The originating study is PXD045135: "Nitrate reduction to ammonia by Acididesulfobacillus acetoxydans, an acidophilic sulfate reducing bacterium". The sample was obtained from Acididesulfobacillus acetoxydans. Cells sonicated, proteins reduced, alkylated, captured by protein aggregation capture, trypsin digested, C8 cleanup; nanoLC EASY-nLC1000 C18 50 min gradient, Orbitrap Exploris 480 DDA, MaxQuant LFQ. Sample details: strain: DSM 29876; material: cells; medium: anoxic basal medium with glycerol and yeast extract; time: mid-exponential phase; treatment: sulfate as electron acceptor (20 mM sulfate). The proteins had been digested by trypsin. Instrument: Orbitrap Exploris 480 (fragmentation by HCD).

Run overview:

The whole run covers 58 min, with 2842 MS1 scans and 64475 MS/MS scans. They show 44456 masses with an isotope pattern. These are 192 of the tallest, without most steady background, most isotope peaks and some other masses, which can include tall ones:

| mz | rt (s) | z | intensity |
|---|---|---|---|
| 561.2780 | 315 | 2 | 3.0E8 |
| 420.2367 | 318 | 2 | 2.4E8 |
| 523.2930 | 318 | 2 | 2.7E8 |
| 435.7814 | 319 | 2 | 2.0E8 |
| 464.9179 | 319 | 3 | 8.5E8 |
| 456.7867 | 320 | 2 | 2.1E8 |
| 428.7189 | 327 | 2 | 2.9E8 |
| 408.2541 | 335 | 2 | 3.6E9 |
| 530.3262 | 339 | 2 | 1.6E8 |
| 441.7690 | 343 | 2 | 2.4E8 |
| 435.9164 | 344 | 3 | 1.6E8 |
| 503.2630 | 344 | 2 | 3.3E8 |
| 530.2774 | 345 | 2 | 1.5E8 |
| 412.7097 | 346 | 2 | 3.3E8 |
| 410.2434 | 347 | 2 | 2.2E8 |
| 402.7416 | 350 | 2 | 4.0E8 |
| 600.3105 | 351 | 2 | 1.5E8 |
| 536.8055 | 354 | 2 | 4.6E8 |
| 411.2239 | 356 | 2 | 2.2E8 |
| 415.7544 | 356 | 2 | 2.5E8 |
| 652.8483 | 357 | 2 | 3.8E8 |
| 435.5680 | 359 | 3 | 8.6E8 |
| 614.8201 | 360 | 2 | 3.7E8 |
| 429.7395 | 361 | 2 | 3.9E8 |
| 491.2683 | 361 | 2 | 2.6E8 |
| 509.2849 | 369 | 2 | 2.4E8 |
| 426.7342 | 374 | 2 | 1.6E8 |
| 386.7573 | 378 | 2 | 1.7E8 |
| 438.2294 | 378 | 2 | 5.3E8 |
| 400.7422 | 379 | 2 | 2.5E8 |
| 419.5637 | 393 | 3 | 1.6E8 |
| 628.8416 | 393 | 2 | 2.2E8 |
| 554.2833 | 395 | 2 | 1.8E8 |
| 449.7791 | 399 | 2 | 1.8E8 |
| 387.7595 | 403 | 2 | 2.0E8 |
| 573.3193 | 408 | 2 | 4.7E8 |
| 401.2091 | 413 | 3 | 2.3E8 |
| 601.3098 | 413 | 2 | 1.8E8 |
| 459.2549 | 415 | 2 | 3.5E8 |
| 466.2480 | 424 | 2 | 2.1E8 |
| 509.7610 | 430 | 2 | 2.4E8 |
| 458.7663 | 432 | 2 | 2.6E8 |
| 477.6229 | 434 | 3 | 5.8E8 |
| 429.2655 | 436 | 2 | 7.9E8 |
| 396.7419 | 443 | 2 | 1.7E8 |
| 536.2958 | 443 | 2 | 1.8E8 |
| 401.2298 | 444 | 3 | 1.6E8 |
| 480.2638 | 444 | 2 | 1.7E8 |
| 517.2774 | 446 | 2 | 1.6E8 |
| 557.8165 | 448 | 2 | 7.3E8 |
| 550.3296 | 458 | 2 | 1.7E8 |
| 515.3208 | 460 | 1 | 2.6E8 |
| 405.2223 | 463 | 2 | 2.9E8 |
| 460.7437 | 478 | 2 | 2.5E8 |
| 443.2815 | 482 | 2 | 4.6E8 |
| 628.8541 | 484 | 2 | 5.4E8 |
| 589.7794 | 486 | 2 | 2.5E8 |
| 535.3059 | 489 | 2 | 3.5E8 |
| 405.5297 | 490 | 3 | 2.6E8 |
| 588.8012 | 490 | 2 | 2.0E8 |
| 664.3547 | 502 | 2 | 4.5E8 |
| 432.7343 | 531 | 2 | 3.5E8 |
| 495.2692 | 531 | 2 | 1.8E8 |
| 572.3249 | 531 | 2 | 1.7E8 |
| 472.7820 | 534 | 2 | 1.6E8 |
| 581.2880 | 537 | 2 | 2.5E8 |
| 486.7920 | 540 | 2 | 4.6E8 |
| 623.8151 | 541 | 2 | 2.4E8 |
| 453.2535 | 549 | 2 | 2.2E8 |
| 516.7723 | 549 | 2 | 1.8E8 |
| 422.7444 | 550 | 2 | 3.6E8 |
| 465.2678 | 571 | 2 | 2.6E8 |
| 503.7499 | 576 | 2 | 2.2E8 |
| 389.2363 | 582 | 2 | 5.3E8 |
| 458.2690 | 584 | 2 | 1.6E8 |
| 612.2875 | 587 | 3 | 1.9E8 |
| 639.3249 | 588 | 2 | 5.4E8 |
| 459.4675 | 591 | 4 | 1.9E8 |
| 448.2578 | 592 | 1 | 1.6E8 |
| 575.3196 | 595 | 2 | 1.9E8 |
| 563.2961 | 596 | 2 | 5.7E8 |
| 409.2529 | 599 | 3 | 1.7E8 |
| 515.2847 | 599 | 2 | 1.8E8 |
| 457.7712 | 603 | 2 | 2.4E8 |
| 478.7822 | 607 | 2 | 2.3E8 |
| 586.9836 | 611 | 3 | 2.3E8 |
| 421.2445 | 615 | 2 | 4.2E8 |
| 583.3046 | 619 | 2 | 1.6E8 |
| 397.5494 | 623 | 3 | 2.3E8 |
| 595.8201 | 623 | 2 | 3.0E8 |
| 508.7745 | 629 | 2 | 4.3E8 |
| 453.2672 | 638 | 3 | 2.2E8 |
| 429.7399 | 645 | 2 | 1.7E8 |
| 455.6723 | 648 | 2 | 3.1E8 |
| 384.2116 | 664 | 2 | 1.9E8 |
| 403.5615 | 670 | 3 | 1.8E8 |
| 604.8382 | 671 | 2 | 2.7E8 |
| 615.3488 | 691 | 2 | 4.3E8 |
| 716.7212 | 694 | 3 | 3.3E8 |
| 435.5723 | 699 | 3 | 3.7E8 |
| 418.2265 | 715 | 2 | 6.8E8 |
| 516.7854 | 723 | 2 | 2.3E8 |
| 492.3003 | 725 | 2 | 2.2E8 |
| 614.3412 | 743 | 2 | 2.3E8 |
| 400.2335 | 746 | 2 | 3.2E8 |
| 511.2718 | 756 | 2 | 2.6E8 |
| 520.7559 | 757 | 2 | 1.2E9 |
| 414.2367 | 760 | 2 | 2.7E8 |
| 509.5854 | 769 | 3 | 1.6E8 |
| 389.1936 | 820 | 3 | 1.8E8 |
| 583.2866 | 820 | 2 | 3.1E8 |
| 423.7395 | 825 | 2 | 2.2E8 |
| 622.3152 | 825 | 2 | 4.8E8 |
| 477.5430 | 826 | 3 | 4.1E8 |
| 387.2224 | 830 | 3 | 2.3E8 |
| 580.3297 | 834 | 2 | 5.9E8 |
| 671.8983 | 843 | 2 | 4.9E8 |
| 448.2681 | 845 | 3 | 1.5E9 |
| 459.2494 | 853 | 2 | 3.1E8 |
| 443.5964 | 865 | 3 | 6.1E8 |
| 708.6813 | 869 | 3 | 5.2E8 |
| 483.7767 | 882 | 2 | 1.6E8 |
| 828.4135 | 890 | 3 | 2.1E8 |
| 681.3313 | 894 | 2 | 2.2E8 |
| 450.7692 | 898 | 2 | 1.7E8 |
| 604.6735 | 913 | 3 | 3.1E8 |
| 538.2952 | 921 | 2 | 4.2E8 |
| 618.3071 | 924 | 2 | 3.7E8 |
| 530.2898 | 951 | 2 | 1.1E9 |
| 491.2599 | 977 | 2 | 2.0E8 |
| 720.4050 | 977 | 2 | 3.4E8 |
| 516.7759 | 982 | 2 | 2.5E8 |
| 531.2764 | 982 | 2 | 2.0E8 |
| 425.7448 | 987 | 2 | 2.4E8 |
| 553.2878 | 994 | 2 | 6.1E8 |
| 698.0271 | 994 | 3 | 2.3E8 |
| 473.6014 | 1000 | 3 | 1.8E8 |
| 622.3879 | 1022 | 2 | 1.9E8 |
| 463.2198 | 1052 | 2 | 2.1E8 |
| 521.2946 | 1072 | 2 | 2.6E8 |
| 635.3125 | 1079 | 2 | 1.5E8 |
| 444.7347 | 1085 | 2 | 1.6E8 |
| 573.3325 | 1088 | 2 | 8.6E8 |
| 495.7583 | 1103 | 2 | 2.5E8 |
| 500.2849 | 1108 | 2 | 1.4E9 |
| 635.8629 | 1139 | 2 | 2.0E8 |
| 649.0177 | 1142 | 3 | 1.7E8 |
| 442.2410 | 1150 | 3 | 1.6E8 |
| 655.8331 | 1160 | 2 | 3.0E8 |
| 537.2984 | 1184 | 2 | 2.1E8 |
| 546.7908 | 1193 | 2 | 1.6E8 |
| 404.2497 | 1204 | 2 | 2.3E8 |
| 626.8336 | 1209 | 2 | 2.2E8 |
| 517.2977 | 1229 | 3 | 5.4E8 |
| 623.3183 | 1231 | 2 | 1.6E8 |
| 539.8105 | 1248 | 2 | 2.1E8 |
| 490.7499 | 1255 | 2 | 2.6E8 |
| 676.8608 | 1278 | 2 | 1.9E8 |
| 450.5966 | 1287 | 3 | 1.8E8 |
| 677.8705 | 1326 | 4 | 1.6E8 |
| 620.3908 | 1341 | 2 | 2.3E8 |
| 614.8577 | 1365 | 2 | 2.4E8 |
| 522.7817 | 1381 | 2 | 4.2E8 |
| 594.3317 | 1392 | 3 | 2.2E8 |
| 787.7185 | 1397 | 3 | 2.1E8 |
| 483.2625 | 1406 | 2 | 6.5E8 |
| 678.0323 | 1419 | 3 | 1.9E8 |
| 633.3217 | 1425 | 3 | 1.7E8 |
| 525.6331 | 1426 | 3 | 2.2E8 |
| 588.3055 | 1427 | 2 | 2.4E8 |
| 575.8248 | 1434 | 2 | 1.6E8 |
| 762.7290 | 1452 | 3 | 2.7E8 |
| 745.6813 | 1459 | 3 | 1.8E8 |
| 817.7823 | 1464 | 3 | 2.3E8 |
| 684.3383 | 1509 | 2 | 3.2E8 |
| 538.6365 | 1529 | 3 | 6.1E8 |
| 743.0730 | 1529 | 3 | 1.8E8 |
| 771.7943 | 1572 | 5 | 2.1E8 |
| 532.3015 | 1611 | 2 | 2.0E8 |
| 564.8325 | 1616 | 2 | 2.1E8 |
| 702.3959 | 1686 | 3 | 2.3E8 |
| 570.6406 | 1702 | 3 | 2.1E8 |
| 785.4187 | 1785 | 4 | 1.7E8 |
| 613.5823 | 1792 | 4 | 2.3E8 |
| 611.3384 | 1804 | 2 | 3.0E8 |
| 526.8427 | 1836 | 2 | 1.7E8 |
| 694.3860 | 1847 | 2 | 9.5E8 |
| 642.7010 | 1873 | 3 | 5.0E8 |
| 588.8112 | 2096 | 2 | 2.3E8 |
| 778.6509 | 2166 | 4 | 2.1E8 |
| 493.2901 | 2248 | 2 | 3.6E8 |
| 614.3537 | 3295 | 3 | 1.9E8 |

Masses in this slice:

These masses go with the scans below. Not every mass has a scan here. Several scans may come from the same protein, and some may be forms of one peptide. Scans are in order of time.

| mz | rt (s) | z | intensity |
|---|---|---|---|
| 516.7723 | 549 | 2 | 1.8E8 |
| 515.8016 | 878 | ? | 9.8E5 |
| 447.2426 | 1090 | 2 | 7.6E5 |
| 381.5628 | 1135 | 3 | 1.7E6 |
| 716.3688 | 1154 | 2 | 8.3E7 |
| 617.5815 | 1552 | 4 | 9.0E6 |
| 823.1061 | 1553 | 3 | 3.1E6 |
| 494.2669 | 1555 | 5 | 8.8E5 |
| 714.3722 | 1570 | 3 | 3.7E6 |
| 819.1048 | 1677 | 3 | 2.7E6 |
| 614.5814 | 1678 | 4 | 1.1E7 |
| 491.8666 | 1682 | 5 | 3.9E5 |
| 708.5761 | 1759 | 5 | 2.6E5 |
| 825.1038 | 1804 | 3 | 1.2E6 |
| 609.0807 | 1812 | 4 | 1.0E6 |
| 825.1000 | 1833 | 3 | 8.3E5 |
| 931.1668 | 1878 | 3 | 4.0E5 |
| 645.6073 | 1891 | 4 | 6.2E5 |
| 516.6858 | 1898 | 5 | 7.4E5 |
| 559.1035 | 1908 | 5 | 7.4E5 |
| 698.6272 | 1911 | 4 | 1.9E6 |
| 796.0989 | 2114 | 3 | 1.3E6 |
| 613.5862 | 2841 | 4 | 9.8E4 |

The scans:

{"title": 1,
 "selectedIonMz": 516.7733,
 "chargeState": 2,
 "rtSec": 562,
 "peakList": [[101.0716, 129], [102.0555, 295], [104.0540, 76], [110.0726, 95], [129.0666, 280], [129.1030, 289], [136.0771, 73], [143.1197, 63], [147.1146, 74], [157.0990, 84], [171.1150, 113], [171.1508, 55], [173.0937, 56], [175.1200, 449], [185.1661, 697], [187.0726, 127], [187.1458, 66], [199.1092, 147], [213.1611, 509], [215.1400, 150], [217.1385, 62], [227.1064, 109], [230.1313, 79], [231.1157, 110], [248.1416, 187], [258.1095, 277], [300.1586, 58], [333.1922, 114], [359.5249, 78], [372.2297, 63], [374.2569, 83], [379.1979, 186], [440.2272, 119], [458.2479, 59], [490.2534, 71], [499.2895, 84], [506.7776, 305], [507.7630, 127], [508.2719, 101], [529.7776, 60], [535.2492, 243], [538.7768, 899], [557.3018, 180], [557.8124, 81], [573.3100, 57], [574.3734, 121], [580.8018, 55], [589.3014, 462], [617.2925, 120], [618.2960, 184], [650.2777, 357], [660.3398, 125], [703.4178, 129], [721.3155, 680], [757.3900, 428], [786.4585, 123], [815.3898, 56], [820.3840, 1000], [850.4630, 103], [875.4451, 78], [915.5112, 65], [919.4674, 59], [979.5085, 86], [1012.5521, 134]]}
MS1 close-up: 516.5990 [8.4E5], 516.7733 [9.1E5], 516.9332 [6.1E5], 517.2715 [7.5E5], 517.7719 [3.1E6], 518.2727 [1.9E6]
Best match: LVVADSDSAR
Confidence: 99%
Protein: Small ribosomal subunit protein bS16 (rpsP, A0A8S0Y430)
Peak identities:
y8	820.3840
a2	185.1661
y7	721.3155
b2	213.1611
y1	175.1200
y6	650.2777
y5	535.2492
p-H2O(2+)	507.7630
y3	333.1922

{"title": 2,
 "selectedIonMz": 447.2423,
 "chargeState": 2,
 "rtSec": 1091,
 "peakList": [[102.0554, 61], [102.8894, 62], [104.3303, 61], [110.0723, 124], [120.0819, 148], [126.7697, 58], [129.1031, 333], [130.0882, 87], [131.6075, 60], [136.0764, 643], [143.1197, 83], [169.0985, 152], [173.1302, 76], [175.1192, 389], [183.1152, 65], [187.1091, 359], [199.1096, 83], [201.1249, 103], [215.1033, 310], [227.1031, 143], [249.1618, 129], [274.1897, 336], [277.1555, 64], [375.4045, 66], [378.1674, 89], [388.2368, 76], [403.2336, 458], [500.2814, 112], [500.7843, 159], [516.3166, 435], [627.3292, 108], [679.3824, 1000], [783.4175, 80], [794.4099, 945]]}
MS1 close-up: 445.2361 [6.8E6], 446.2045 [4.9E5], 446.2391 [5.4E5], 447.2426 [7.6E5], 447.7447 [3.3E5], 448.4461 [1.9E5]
Best match: VDYIEVR
Confidence: 99%
Protein: Pantothenate synthetase (panC, A0A8S0W6K1)
Peak identities:
y5	679.3824
y6	794.4099
imm(Y)	136.0764
y3	403.2336
y4	516.3166
y1	175.1192
a2	187.1091
y2	274.1897
b2	215.1033
YI-CO internal	249.1618
b3	378.1674
YI internal	277.1555
imm(E)	102.0554

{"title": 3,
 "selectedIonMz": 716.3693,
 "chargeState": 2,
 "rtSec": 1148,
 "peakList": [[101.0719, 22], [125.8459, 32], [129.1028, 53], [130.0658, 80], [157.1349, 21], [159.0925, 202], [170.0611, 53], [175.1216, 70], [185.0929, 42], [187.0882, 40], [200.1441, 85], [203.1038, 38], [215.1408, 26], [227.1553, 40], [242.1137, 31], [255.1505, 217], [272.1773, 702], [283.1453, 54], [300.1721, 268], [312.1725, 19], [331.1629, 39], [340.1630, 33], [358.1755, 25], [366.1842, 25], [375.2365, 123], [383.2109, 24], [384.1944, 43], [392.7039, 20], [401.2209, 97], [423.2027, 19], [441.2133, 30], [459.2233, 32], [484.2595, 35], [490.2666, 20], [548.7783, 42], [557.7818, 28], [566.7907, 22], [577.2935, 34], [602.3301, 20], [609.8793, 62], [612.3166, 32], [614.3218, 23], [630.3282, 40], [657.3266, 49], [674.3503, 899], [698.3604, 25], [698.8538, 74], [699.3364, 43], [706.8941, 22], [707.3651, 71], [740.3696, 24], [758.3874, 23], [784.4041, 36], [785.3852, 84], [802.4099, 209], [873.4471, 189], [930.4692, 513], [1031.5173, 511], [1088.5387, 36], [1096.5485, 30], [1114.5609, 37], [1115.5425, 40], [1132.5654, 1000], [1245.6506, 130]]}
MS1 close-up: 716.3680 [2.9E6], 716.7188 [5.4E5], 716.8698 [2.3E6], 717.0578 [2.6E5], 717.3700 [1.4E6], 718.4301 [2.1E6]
Best match: WLTTGAQPSDTVR
Confidence: 99%
Protein: Small ribosomal subunit protein bS16 (rpsP, A0A8S0Y430)
Peak identities:
y11	1132.5654
y6	674.3503
a2	272.1773
y9	930.4692
y10	1031.5173
b2	300.1721
y7	802.4099
imm(W)	159.0925
y8	873.4471
y12	1245.6506
y3	375.2365
b3	401.2209
y7-NH3	785.3852
p-H2O(2+)	707.3651
y1	175.1216
y6-NH3	657.3266
PS internal	185.0929
y11-NH3	1115.5425
b6	630.3282
TTGA internal	331.1629
TT internal	203.1038
y11-H2O	1114.5609
y7-H2O	784.4041
b4-H2O	484.2595
y5	577.2935
b6-H2O	612.3166
y11-H2O(2+)	557.7818
LT internal	215.1408
TGAQ internal	358.1755
b3-H2O	383.2109
b7-H2O	740.3696
y12-H2O(2+)	614.3218
b7	758.3874
y11(2+)	566.7907
imm(Q)	101.0719
a6	602.3301
y7-H2O(2+)	392.7039
y4	490.2666

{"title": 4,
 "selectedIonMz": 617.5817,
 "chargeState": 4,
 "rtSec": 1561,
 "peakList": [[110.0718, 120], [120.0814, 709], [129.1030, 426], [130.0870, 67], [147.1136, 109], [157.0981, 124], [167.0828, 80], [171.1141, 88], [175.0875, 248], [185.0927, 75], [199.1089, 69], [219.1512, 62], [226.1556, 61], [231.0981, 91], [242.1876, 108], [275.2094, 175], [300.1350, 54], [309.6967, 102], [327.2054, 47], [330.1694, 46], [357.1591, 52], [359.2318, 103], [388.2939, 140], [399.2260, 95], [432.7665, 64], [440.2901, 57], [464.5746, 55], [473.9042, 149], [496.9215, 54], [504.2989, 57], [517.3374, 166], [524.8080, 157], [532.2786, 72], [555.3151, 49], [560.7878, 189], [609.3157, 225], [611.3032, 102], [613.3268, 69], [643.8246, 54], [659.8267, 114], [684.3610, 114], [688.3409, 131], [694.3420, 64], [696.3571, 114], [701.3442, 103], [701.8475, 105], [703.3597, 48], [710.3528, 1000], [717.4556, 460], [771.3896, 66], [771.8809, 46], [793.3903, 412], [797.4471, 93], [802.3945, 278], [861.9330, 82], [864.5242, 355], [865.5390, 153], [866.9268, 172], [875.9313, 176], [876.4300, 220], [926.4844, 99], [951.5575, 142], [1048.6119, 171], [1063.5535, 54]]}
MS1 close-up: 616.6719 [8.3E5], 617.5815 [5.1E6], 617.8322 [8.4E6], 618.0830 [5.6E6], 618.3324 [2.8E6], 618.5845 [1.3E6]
Best match: TPKLDELEHGPW(ox)PSFVTEIKK
Confidence: 90%
Protein: Sulfite reductase (NADPH) (DEACI_0668, A0A8S0W6P1)
Peak identities:
b12(2+)	710.3528
imm(F)	120.0814
y6	717.4556
y1-H2O	129.1030
b14-H2O(2+)	793.3903
y7	864.5242
b14(2+)	802.3945
b11(2+)	609.3157
b15(2+)+i	876.4300
b10(2+)	560.7878
b15(2+)	875.9313
y2	275.2094
b15-H2O(2+)	866.9268
y9	1048.6119
y4	517.3374
y9(2+)	524.8080
b12(3+)	473.9042
y8	951.5575
y3	388.2939
PS-CO internal	157.0981
imm(H)	110.0718
b6	684.3610
y1	147.1136
KL internal	242.1876
b12-H2O(2+)+i	701.8475
b12-H2O(2+)	701.3442
y6(2+)	359.2318
y5(2+)	309.6967
b8	926.4844
b7(2+)	399.2260
b7	797.4471
TE internal	231.0981
a2	171.1141
PS-H2O internal	167.0828
PS internal	185.0927
b9(2+)	532.2786
b2	199.1089
p-NH3(4+)	613.3268
y1-NH3	130.0870
y7(2+)	432.7665
PK internal	226.1556
b4	440.2901
b9	1063.5535
PW(ox) internal	300.1350
GPW(ox) internal	357.1591
b5	555.3151
b3	327.2054
VTE internal	330.1694

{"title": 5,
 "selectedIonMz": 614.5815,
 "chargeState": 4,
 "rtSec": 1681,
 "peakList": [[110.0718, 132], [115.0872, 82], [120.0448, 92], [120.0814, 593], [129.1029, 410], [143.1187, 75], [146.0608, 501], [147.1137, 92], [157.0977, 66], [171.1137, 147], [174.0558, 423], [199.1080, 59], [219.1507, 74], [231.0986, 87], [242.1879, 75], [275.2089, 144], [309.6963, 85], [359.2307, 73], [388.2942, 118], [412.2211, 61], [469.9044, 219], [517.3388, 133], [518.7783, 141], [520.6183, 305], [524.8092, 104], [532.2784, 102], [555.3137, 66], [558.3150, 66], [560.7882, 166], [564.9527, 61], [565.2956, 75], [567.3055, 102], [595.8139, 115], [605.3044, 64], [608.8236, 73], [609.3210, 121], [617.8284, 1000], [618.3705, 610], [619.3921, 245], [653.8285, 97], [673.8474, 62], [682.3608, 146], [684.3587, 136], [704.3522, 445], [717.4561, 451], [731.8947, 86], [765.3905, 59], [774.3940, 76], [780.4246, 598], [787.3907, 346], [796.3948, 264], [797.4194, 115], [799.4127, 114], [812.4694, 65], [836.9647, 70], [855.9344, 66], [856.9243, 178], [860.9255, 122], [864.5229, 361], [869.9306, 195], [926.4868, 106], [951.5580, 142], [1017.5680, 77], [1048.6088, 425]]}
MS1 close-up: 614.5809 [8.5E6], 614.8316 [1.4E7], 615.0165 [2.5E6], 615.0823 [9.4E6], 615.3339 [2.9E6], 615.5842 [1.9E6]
Relative to scan 4, the neutral mass is about 12.00 Da lighter. Shared peaks include that scan's y4, y5(2+), y6, y6(2+), y7, y8, y9 and y9(2+). Moved by the same mass, divided by the ion's charge: that scan's b12(2+) to 704.3522, b12(3+) to 469.9044, b14(2+) to 796.3948, b15(2+) to 869.9306.
Best match: TPKLDELEHGPW(kyn)PSFVTEIKK
Confidence: 90%
Protein: Sulfite reductase (NADPH) (DEACI_0668, A0A8S0W6P1)
Peak identities:
b7-NH3	780.4246
imm(F)	120.0814
y6	717.4561
b12(2+)	704.3522
y9	1048.6088
y1-H2O	129.1029
y7	864.5229
b14-H2O(2+)	787.3907
b14(2+)	796.3948
b12(3+)	469.9044
b15(2+)	869.9306
b10(2+)	560.7882
a2	171.1137
y2	275.2089
y8	951.5580
b6	684.3587
y4	517.3388
imm(H)	110.0718
b15-H2O(2+)	860.9255
b11(2+)	609.3210
y3	388.2942
b8	926.4868
y9(2+)	524.8092
b9(2+)	532.2784
y1	147.1137
TE internal	231.0986
y5(2+)	309.6963
KL internal	242.1879
y6(2+)	359.2307
b5	555.3137
b2	199.1080

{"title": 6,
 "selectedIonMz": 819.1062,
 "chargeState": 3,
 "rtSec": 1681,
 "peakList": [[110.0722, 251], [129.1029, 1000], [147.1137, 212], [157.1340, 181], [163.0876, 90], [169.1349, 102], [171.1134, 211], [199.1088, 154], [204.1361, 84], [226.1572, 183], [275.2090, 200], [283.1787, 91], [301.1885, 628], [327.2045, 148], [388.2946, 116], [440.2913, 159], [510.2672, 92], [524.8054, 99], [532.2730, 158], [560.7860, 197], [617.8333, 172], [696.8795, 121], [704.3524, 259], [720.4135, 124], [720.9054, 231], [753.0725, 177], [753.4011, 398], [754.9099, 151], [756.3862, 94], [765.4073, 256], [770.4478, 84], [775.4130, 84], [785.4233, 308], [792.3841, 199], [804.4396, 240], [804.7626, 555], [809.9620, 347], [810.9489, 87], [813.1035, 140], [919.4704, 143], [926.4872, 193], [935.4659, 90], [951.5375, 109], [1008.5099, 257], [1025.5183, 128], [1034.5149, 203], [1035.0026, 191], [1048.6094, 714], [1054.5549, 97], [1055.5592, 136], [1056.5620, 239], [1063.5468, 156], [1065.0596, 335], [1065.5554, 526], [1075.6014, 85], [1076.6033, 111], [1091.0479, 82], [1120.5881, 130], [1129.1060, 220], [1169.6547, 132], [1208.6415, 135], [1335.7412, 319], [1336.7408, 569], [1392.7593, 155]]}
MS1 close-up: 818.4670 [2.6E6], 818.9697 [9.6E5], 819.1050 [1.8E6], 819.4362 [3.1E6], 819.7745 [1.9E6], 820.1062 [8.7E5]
Same neutral mass as scan 5, at another charge and at about the same time. Recurring here: scan 5's b9(2+), b10(2+), b12(2+), y1, y2, y3, y9 and y9(2+).
Best match: TPKLDELEHGPW(kyn)PSFVTEIKK
Confidence: 90%
Protein: Sulfite reductase (NADPH) (DEACI_0668, A0A8S0W6P1)
Peak identities:
y1-H2O	129.1029
y9	1048.6094
y5-NH3(2+)	301.1885
y18(2+)+i	1065.5554
y19(3+)+i	753.4011
y18(2+)	1065.0596
y11	1335.7412
y20(3+)	785.4233
b12(2+)	704.3524
y17(2+)	1008.5099
y13(2+)	765.4073
imm(H)	110.0722
y19(2+)	1129.1060
y1	147.1137
a2	171.1134
b18(2+)	1034.5149
y2	275.2090
b10(2+)	560.7860
b8	926.4872
PK internal	226.1572
y19(3+)	753.0725
b4	440.2913
b9(2+)	532.2730
b9	1063.5468
y12	1392.7593
b2	199.1088
b3	327.2045
b16(2+)	919.4704
p-H2O(3+)	813.1035
y19-NH3(2+)	1120.5881
b18-H2O(2+)	1025.5183
y12(2+)	696.8795
y3	388.2946
y9(2+)	524.8054
b19(2+)	1091.0479

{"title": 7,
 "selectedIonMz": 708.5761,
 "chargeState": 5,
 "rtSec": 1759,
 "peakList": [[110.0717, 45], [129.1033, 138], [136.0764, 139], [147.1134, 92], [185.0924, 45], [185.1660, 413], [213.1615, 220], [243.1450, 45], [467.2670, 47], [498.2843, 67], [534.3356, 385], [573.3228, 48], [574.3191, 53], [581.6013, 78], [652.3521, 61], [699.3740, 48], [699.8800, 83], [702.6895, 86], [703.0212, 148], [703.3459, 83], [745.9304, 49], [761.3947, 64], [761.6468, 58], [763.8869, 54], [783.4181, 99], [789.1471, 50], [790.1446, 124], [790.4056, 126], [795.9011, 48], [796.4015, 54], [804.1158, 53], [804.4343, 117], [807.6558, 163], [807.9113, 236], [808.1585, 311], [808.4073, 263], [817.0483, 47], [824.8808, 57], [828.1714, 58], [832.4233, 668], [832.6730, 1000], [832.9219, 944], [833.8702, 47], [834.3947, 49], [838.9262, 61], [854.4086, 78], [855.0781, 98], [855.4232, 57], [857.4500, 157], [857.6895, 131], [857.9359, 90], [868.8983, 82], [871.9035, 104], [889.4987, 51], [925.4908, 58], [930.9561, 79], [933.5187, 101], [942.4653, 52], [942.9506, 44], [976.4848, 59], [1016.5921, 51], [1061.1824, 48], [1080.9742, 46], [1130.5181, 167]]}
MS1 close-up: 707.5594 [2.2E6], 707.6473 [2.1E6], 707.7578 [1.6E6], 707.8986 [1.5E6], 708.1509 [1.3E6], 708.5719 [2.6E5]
Best match: LVVADSDSARDGRFIEEIGYYDPTKRPEVLK
Confidence: 60%
Protein: Small ribosomal subunit protein bS16 (rpsP, A0A8S0Y430), if the peptide is right
Peak identities:
a2	185.1660
y9(2+)	534.3356
b2	213.1615
imm(Y)	136.0764
y1-H2O	129.1033
y13(2+)	783.4181
y1	147.1134
b16-NH3(2+)	857.9359
b17(2+)	930.9561
b5	498.2843

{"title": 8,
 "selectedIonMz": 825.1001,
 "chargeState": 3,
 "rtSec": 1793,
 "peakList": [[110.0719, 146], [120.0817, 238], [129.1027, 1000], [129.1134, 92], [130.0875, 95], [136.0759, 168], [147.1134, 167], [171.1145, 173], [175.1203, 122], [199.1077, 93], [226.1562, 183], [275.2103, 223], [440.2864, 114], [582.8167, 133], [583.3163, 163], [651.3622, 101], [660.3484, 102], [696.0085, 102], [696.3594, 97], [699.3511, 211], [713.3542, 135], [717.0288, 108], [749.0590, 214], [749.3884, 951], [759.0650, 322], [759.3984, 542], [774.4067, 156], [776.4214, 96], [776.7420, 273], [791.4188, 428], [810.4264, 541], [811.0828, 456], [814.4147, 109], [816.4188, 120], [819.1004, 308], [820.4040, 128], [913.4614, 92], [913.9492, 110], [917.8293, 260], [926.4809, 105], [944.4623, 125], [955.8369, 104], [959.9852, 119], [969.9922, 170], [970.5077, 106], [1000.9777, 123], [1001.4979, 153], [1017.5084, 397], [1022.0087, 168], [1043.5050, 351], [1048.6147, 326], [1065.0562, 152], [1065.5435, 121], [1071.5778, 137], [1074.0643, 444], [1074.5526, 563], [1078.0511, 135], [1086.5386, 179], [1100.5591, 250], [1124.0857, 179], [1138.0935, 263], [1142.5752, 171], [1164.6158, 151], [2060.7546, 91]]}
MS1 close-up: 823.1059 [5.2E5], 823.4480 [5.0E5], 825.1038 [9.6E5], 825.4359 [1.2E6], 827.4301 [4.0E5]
Best match: not identified

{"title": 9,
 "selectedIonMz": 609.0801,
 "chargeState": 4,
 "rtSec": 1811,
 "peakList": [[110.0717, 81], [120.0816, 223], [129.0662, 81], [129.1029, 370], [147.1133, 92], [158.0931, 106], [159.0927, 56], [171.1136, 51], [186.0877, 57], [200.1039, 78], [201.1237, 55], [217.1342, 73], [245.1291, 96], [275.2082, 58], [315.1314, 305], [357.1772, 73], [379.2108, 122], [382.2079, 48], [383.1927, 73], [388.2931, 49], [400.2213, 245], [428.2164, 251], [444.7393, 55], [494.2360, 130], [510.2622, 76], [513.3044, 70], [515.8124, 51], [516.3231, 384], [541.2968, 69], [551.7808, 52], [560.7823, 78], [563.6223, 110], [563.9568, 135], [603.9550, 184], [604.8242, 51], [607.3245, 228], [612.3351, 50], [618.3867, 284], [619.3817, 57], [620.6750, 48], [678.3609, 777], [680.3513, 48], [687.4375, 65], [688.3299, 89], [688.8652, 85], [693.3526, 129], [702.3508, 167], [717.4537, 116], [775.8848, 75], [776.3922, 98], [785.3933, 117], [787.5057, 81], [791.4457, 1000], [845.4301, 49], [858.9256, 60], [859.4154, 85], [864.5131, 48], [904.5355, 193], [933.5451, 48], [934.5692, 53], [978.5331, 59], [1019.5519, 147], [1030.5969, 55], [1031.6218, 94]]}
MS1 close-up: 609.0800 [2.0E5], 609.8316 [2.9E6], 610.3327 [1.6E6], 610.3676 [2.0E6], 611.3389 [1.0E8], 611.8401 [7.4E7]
Best match: TPKLDELEHGPWPS(-h2o)FVTEIKK
Confidence: 30%
Protein: Sulfite reductase (NADPH) (DEACI_0668, A0A8S0W6P1), if the peptide is right
Peak identities:
y1-H2O	129.1029
y5	618.3867
imm(F)	120.0816
b12(2+)	702.3508
b12-H2O(2+)	693.3526
b14(2+)	785.3933
y6	717.4537
b14-H2O(2+)	776.3922
y1	147.1133
imm(H)	110.0717
b10(2+)	560.7823
b15(2+)	858.9256
y2	275.2082
imm(W)	159.0927
y9	1030.5969
b10-H2O(2+)	551.7808
p-NH3(4+)	604.8242
a2	171.1136
y3	388.2931
y7	864.5131
y8	933.5451

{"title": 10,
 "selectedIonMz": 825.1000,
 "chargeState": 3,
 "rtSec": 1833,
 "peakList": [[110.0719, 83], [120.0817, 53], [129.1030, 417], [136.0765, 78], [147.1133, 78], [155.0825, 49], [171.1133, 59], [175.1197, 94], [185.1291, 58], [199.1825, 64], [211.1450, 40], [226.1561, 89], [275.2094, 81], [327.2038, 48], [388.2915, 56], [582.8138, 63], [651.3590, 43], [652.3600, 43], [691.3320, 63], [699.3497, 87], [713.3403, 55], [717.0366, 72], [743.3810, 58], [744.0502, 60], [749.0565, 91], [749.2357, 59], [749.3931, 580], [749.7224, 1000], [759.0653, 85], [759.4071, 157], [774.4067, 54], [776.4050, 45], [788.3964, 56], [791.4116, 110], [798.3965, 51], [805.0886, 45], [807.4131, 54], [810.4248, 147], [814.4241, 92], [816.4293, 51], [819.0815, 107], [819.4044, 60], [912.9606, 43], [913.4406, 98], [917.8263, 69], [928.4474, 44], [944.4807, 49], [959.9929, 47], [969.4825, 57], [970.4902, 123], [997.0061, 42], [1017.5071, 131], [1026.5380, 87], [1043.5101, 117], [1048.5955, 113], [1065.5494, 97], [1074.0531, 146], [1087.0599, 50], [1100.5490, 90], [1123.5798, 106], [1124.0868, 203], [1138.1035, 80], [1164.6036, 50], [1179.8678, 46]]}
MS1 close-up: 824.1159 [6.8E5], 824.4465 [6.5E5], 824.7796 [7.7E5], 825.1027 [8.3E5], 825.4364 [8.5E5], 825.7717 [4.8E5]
Best match: TPKLDELEHGPWPSFVTEIKK, carrying a sodium ion in place of a proton (+21.982 Da) at an undetermined site
Confidence: 40%
Protein: Sulfite reductase (NADPH) (DEACI_0668, A0A8S0W6P1), if the peptide is right
Peak identities:
y1-H2O	129.1030
y18(2+)	1074.0531
y17(2+)	1017.5071
b18(2+)	1043.5101
y9	1048.5955
y20(3+)	791.4116
p-H2O(3+)	819.0815
y18-NH3(2+)	1065.5494
y19(3+)	759.0653
imm(H)	110.0719
y2	275.2094
y19(2+)	1138.1035
y1	147.1133
p-NH3(3+)	819.4044
a2	171.1133
y3	388.2915
b12(2+)	713.3403
imm(F)	120.0817
b3	327.2038
y16(2+)	959.9929
b16(2+)	928.4474

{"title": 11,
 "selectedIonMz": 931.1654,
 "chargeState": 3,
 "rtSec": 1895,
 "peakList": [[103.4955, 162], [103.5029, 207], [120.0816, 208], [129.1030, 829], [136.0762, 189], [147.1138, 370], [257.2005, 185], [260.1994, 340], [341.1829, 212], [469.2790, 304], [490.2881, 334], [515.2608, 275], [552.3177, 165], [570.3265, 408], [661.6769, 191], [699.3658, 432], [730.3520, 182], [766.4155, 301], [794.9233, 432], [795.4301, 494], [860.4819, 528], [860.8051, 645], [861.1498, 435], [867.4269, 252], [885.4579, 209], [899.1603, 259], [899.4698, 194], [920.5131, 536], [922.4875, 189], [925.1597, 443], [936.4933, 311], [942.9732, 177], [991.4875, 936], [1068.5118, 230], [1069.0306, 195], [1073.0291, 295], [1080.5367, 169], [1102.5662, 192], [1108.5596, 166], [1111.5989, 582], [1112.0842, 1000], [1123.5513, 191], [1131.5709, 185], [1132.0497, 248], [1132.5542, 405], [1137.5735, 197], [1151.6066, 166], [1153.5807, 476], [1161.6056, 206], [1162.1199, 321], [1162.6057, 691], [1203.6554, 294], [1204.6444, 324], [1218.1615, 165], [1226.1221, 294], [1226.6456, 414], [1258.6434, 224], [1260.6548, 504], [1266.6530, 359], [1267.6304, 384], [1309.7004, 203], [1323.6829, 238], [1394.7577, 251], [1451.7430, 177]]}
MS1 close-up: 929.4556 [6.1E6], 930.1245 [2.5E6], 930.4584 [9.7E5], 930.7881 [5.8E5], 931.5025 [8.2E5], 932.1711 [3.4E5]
Best match: PDKKTPKLDELEHGPWPSFVTEIK
Confidence: 90%
Protein: Sulfite reductase (NADPH) (DEACI_0668, A0A8S0W6P1)
Peak identities:
y1-H2O	129.1030
y19(2+)	1111.5989
y8	920.5131
y11	1260.6548
b14(2+)+i	795.4301
y20-NH3(2+)	1153.5807
p-H2O(3+)	925.1597
y12(2+)	699.3658
b14(2+)	794.9233
b5	570.3265
y1	147.1138
b22(2+)	1266.6530
y2	260.1994
y4	490.2881
y20(2+)	1162.1199
b16(2+)	936.4933
b4	469.2790
b13(2+)	766.4155
y10	1203.6554
b12	1394.7577
b3	341.1829
imm(F)	120.0816
y19-H2O(2+)	1102.5662
b20(2+)	1151.6066
b5-H2O	552.3177

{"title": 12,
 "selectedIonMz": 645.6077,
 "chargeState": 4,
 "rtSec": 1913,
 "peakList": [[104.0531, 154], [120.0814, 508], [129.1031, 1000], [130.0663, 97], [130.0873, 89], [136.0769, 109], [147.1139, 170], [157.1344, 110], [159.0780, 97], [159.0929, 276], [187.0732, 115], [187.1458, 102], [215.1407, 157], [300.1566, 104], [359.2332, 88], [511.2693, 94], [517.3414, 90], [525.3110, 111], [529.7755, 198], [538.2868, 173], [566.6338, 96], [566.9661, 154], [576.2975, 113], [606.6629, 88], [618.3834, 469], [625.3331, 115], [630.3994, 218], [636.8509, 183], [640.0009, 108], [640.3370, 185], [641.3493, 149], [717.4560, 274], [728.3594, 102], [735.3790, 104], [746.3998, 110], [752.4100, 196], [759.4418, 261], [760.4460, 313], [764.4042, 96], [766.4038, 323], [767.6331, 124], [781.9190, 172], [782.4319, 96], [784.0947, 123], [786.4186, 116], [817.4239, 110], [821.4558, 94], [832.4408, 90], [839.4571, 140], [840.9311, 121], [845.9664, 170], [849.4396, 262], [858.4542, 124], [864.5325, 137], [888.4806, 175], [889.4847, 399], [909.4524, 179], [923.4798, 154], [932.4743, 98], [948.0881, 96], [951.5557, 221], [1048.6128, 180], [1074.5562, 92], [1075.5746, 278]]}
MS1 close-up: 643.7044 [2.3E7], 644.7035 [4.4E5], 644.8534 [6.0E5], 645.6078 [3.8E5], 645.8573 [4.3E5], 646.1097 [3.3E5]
Relative to scan 4, the neutral mass is about 112.10 Da heavier. Shared peaks include that scan's y1, y4, y6, y6(2+), y7, y8 and y9. Moved by the same mass, divided by the ion's charge: scan 4's b12(2+) to 766.4038 (b13(2+) here), b12(3+) to 511.2693 (b13(3+) here), b14(2+) to 858.4542 (b15(2+) here).
Best match: KTPKLDELEHGPWPSFVTEIKK
Confidence: 90%
Protein: Sulfite reductase (NADPH) (DEACI_0668, A0A8S0W6P1)
Peak identities:
y1-H2O	129.1031
imm(F)	120.0814
y5	618.3834
b13(2+)	766.4038
imm(W)	159.0929
y6	717.4560
b15-H2O(2+)	849.4396
y8	951.5557
y9	1048.6128
y1	147.1139
b16-NH3(2+)	923.4798
p-NH3(4+)	641.3493
y7	864.5325
b15(2+)	858.4542
y20(3+)	784.0947
b13(3+)	511.2693
y4	517.3414
y1-NH3	130.0873
y6(2+)	359.2332

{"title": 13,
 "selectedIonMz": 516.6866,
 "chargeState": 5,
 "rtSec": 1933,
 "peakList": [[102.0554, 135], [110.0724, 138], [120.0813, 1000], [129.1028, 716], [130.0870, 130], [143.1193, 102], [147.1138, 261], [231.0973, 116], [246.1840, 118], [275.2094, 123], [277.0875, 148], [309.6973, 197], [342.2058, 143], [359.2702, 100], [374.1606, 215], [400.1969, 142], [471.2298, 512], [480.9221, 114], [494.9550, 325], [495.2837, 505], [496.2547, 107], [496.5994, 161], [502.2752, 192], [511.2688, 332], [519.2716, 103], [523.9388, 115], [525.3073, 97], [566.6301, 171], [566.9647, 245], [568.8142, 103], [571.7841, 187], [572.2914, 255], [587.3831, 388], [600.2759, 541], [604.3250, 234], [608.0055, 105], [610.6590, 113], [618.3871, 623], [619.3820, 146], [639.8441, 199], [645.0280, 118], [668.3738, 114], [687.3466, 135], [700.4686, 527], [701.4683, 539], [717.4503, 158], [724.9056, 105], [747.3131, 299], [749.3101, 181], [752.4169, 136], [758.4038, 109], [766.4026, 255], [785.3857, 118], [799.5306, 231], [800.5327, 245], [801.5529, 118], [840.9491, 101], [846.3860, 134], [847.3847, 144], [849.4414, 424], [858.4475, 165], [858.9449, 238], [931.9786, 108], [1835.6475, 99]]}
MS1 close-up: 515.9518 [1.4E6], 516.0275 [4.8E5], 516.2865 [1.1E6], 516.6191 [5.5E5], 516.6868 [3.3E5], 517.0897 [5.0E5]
The same neutral mass as scan 12, at another charge and at about the same time. Recurring here: that scan's b13(2+), b13(3+), b15(2+), y1, y5 and y6.
Best match: KTPKLDELEHGPWPSFVTEIKK
Confidence: 90%
Protein: Sulfite reductase (NADPH) (DEACI_0668, A0A8S0W6P1)
Peak identities:
imm(F)	120.0813
y1-H2O	129.1028
y5	618.3871
b15-H2O(2+)	849.4414
b13(3+)	511.2688
y1	147.1138
b13(2+)	766.4026
b15(2+)+i	858.9449
y5(2+)	309.6973
b15(2+)	858.4475
y6	717.4503
b6(2+)	342.2058
imm(H)	110.0724
imm(E)	102.0554
y1-NH3	130.0870
y2	275.2094
b16(2+)	931.9786
Probable co-eluting peptide: RGDAAEM(ox)VLVELVK (3+, m/z 515.95): y2 246.1840, y3 359.2702, b4 400.1969, y5 587.3831, b6 600.2759, y6 700.4686, b7 747.3131, y7 799.5306, b8 846.3860

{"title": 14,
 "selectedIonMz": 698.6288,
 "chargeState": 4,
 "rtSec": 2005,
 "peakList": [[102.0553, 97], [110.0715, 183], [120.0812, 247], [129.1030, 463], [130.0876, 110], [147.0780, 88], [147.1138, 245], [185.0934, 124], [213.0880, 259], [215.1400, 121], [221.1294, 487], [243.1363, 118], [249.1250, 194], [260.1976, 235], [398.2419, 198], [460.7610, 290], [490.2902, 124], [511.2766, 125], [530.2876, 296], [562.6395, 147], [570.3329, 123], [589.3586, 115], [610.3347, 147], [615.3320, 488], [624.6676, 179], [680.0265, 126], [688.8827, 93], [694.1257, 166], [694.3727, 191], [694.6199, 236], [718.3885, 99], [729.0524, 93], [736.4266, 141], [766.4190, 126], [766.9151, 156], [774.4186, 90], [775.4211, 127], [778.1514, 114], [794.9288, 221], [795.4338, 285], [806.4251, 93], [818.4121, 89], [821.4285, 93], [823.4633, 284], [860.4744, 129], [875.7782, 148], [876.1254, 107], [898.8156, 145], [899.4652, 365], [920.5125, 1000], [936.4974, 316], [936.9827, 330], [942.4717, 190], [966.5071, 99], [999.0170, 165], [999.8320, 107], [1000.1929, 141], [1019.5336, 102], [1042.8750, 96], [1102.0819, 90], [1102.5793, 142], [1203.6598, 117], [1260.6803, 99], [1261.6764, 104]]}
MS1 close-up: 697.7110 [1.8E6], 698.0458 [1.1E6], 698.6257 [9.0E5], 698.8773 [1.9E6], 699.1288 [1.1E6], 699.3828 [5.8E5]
The same neutral mass as scan 11, in a different charge state, but 2 min later. Shared peaks include that scan's b14(2+), b16(2+), y1, y2, y4, y8, y10 and y11.
Best match: PDKKTPKLDELEHGPWPSFVTEIK
Confidence: 99%
Protein: Sulfite reductase (NADPH) (DEACI_0668, A0A8S0W6P1)
Peak identities:
y8	920.5125
y1-H2O	129.1030
b16(2+)	936.4974
b14(3+)	530.2876
y8(2+)	460.7610
b14(2+)+i	795.4338
y7	823.4633
b2	213.0880
imm(F)	120.0812
y1	147.1138
p-NH3(4+)+i	694.6199
y2	260.1976
b14(2+)	794.9288
b7(2+)	398.2419
p-NH3(4+)	694.3727
y16(2+)	942.4717
imm(H)	110.0715
b16(3+)	624.6676
p-H2O(4+)	694.1257
y17(2+)	999.0170
b13(2+)+i	766.9151
b15(3+)	562.6395
y23(3+)	898.8156
y19-H2O(2+)	1102.5793
y6	736.4266
y22(3+)	860.4744
b13(2+)	766.4190
b13(3+)	511.2766
y4	490.2902
a2	185.0934
b5	570.3329
EL-CO internal	215.1400
EL internal	243.1363
y10	1203.6598
y5	589.3586
y1-NH3	130.0876
y11+i	1261.6764
b18-H2O(2+)	1019.5336
y11	1260.6803
imm(E)	102.0553
y7-NH3	806.4251
b12-H2O(2+)	688.8827
b19(2+)	1102.0819

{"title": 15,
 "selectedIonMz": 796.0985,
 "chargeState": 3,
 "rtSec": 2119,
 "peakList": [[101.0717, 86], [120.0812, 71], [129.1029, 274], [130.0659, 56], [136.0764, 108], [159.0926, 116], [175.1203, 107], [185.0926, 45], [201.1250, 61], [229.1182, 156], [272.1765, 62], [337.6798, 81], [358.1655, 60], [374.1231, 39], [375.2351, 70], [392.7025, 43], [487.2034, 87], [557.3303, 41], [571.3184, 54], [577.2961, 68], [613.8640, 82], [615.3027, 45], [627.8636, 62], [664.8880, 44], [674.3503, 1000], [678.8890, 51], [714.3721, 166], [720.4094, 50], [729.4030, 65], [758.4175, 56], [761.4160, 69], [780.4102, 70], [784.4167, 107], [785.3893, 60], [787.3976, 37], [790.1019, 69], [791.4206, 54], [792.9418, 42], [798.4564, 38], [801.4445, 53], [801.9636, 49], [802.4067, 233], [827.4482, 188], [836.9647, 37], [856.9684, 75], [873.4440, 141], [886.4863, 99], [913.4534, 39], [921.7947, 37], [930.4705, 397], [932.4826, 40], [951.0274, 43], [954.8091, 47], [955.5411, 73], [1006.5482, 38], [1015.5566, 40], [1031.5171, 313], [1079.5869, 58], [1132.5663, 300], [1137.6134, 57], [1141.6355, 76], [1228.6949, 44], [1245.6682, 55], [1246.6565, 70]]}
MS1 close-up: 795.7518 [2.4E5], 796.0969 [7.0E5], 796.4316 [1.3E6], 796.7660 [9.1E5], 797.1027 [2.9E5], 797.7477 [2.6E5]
Compared with scan 3, this peptide measures about 954.55 Da heavier. The peaks in common include scan 3's y5, y6, y7, y8, y9, y10, y11 and y12.
Best match: IDEEKVLKWLTTGAQPSDTVR
Confidence: 99%
Protein: Small ribosomal subunit protein bS16 (rpsP, A0A8S0Y430)
Peak identities:
y6	674.3503
y9	930.4705
y10	1031.5171
y11	1132.5663
y7	802.4067
b7	827.4482
b6	714.3721
b2	229.1182
y8	873.4440
imm(W)	159.0926
y1	175.1203
b14-NH3(2+)	784.4167
y16(2+)	886.4863
b4	487.2034
imm(Q)	101.0717
y6(2+)	337.6798
b9	1141.6355
b15(2+)	856.9684
b8	955.5411
y3	375.2351
y14(2+)	780.4102
p-H2O(3+)	790.1019
y5	577.2961
b10(2+)	627.8636
a2	201.1250
b3	358.1655
y7-NH3	785.3893
y19(2+)	1079.5869
y12	1245.6682
b9(2+)	571.3184
b12-NH3(2+)	720.4094
PS internal	185.0926
b5	615.3027
y7-H2O(2+)	392.7025
b14(2+)	792.9418
y9-NH3	913.4534
DEE internal	374.1231
y18-NH3(2+)	1006.5482
y15(2+)	836.9647

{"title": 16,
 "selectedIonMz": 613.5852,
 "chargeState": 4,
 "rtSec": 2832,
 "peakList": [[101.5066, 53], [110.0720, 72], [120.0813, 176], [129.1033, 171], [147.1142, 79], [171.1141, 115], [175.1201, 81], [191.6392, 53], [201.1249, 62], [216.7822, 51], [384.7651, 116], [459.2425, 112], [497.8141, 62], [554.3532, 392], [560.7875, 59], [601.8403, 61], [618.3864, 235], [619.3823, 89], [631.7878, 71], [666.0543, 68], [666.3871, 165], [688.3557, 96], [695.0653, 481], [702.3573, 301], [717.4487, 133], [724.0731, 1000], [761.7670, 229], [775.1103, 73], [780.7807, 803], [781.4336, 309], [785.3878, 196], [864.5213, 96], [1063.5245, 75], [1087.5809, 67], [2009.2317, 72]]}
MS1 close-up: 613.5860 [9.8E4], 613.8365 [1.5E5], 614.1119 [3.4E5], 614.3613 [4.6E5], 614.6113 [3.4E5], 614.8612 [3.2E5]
Relative to scan 6, this peptide measures about 3.99 Da lighter. Recurring here: that scan's b9, b10(2+) and y1. Shifted by that mass, divided by the ion's charge: that scan's b12(2+) to 702.3573.
Best match: TPKLDELEHGPWPSFVTEIKK
Confidence: 90%
Protein: Sulfite reductase (NADPH) (DEACI_0668, A0A8S0W6P1)
Peak identities:
b12(2+)	702.3573
y5	618.3864
b14-H2O(2+)	785.3878
imm(F)	120.0813
y1-H2O	129.1033
y6	717.4487
a2	171.1141
y7	864.5213
y1	147.1142
b9	1063.5245
imm(H)	110.0720
b10(2+)	560.7875

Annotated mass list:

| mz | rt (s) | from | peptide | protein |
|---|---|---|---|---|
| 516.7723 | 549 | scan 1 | LVVADSDSAR | rpsP |
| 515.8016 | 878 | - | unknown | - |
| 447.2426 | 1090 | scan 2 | VDYIEVR | panC |
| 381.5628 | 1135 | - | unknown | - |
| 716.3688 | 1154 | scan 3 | WLTTGAQPSDTVR | rpsP |
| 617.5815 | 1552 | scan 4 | TPKLDELEHGPW(ox)PSFVTEIKK | Sulfite reductase (NADPH) (A0A8S0W6P1) |
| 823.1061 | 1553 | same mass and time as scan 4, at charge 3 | TPKLDELEHGPW(ox)PSFVTEIKK | Sulfite reductase (NADPH) (A0A8S0W6P1) |
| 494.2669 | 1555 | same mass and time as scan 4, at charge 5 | TPKLDELEHGPW(ox)PSFVTEIKK | Sulfite reductase (NADPH) (A0A8S0W6P1) |
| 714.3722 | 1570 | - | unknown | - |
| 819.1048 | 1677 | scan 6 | TPKLDELEHGPW(kyn)PSFVTEIKK | Sulfite reductase (NADPH) (A0A8S0W6P1) |
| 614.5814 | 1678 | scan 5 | TPKLDELEHGPW(kyn)PSFVTEIKK | Sulfite reductase (NADPH) (A0A8S0W6P1) |
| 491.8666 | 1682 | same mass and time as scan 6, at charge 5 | TPKLDELEHGPW(kyn)PSFVTEIKK | Sulfite reductase (NADPH) (A0A8S0W6P1) |
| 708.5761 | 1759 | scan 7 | LVVADSDSARDGRFIEEIGYYDPTKRPEVLK (uncertain) | rpsP, if the peptide is right |
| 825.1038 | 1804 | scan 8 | unknown | - |
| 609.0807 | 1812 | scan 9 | TPKLDELEHGPWPS(-h2o)FVTEIKK (only a guess) | Sulfite reductase (NADPH) (A0A8S0W6P1), if the peptide is right |
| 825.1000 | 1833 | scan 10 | TPKLDELEHGPWPSFVTEIKK and a sodium ion in place of a proton (+21.982 Da), position not fixed by the fragments (only a guess) | Sulfite reductase (NADPH) (A0A8S0W6P1), if the peptide is right |
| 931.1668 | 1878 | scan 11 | PDKKTPKLDELEHGPWPSFVTEIK | Sulfite reductase (NADPH) (A0A8S0W6P1) |
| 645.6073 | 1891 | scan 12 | KTPKLDELEHGPWPSFVTEIKK | Sulfite reductase (NADPH) (A0A8S0W6P1) |
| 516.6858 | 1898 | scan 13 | KTPKLDELEHGPWPSFVTEIKK | Sulfite reductase (NADPH) (A0A8S0W6P1) |
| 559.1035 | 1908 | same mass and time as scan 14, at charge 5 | PDKKTPKLDELEHGPWPSFVTEIK | Sulfite reductase (NADPH) (A0A8S0W6P1) |
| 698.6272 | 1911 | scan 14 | PDKKTPKLDELEHGPWPSFVTEIK | Sulfite reductase (NADPH) (A0A8S0W6P1) |
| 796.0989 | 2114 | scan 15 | IDEEKVLKWLTTGAQPSDTVR | rpsP |
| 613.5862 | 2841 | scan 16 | TPKLDELEHGPWPSFVTEIKK | Sulfite reductase (NADPH) (A0A8S0W6P1) |

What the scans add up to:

- Scans 1, 3 and 15: 3 peptides of Small ribosomal subunit protein bS16 (rpsP, A0A8S0Y430). These scans cover residues 20-29 and 51-71 of its 87 residues. Scan 7 may belong here too.
- Scans 4, 5, 6, 11, 12, 13, 14 and 16: 3 peptides of Sulfite reductase (NADPH) (DEACI_0668, A0A8S0W6P1). These scans cover residues 2-26 of its 395 residues. Scans 9 and 10 may belong here too.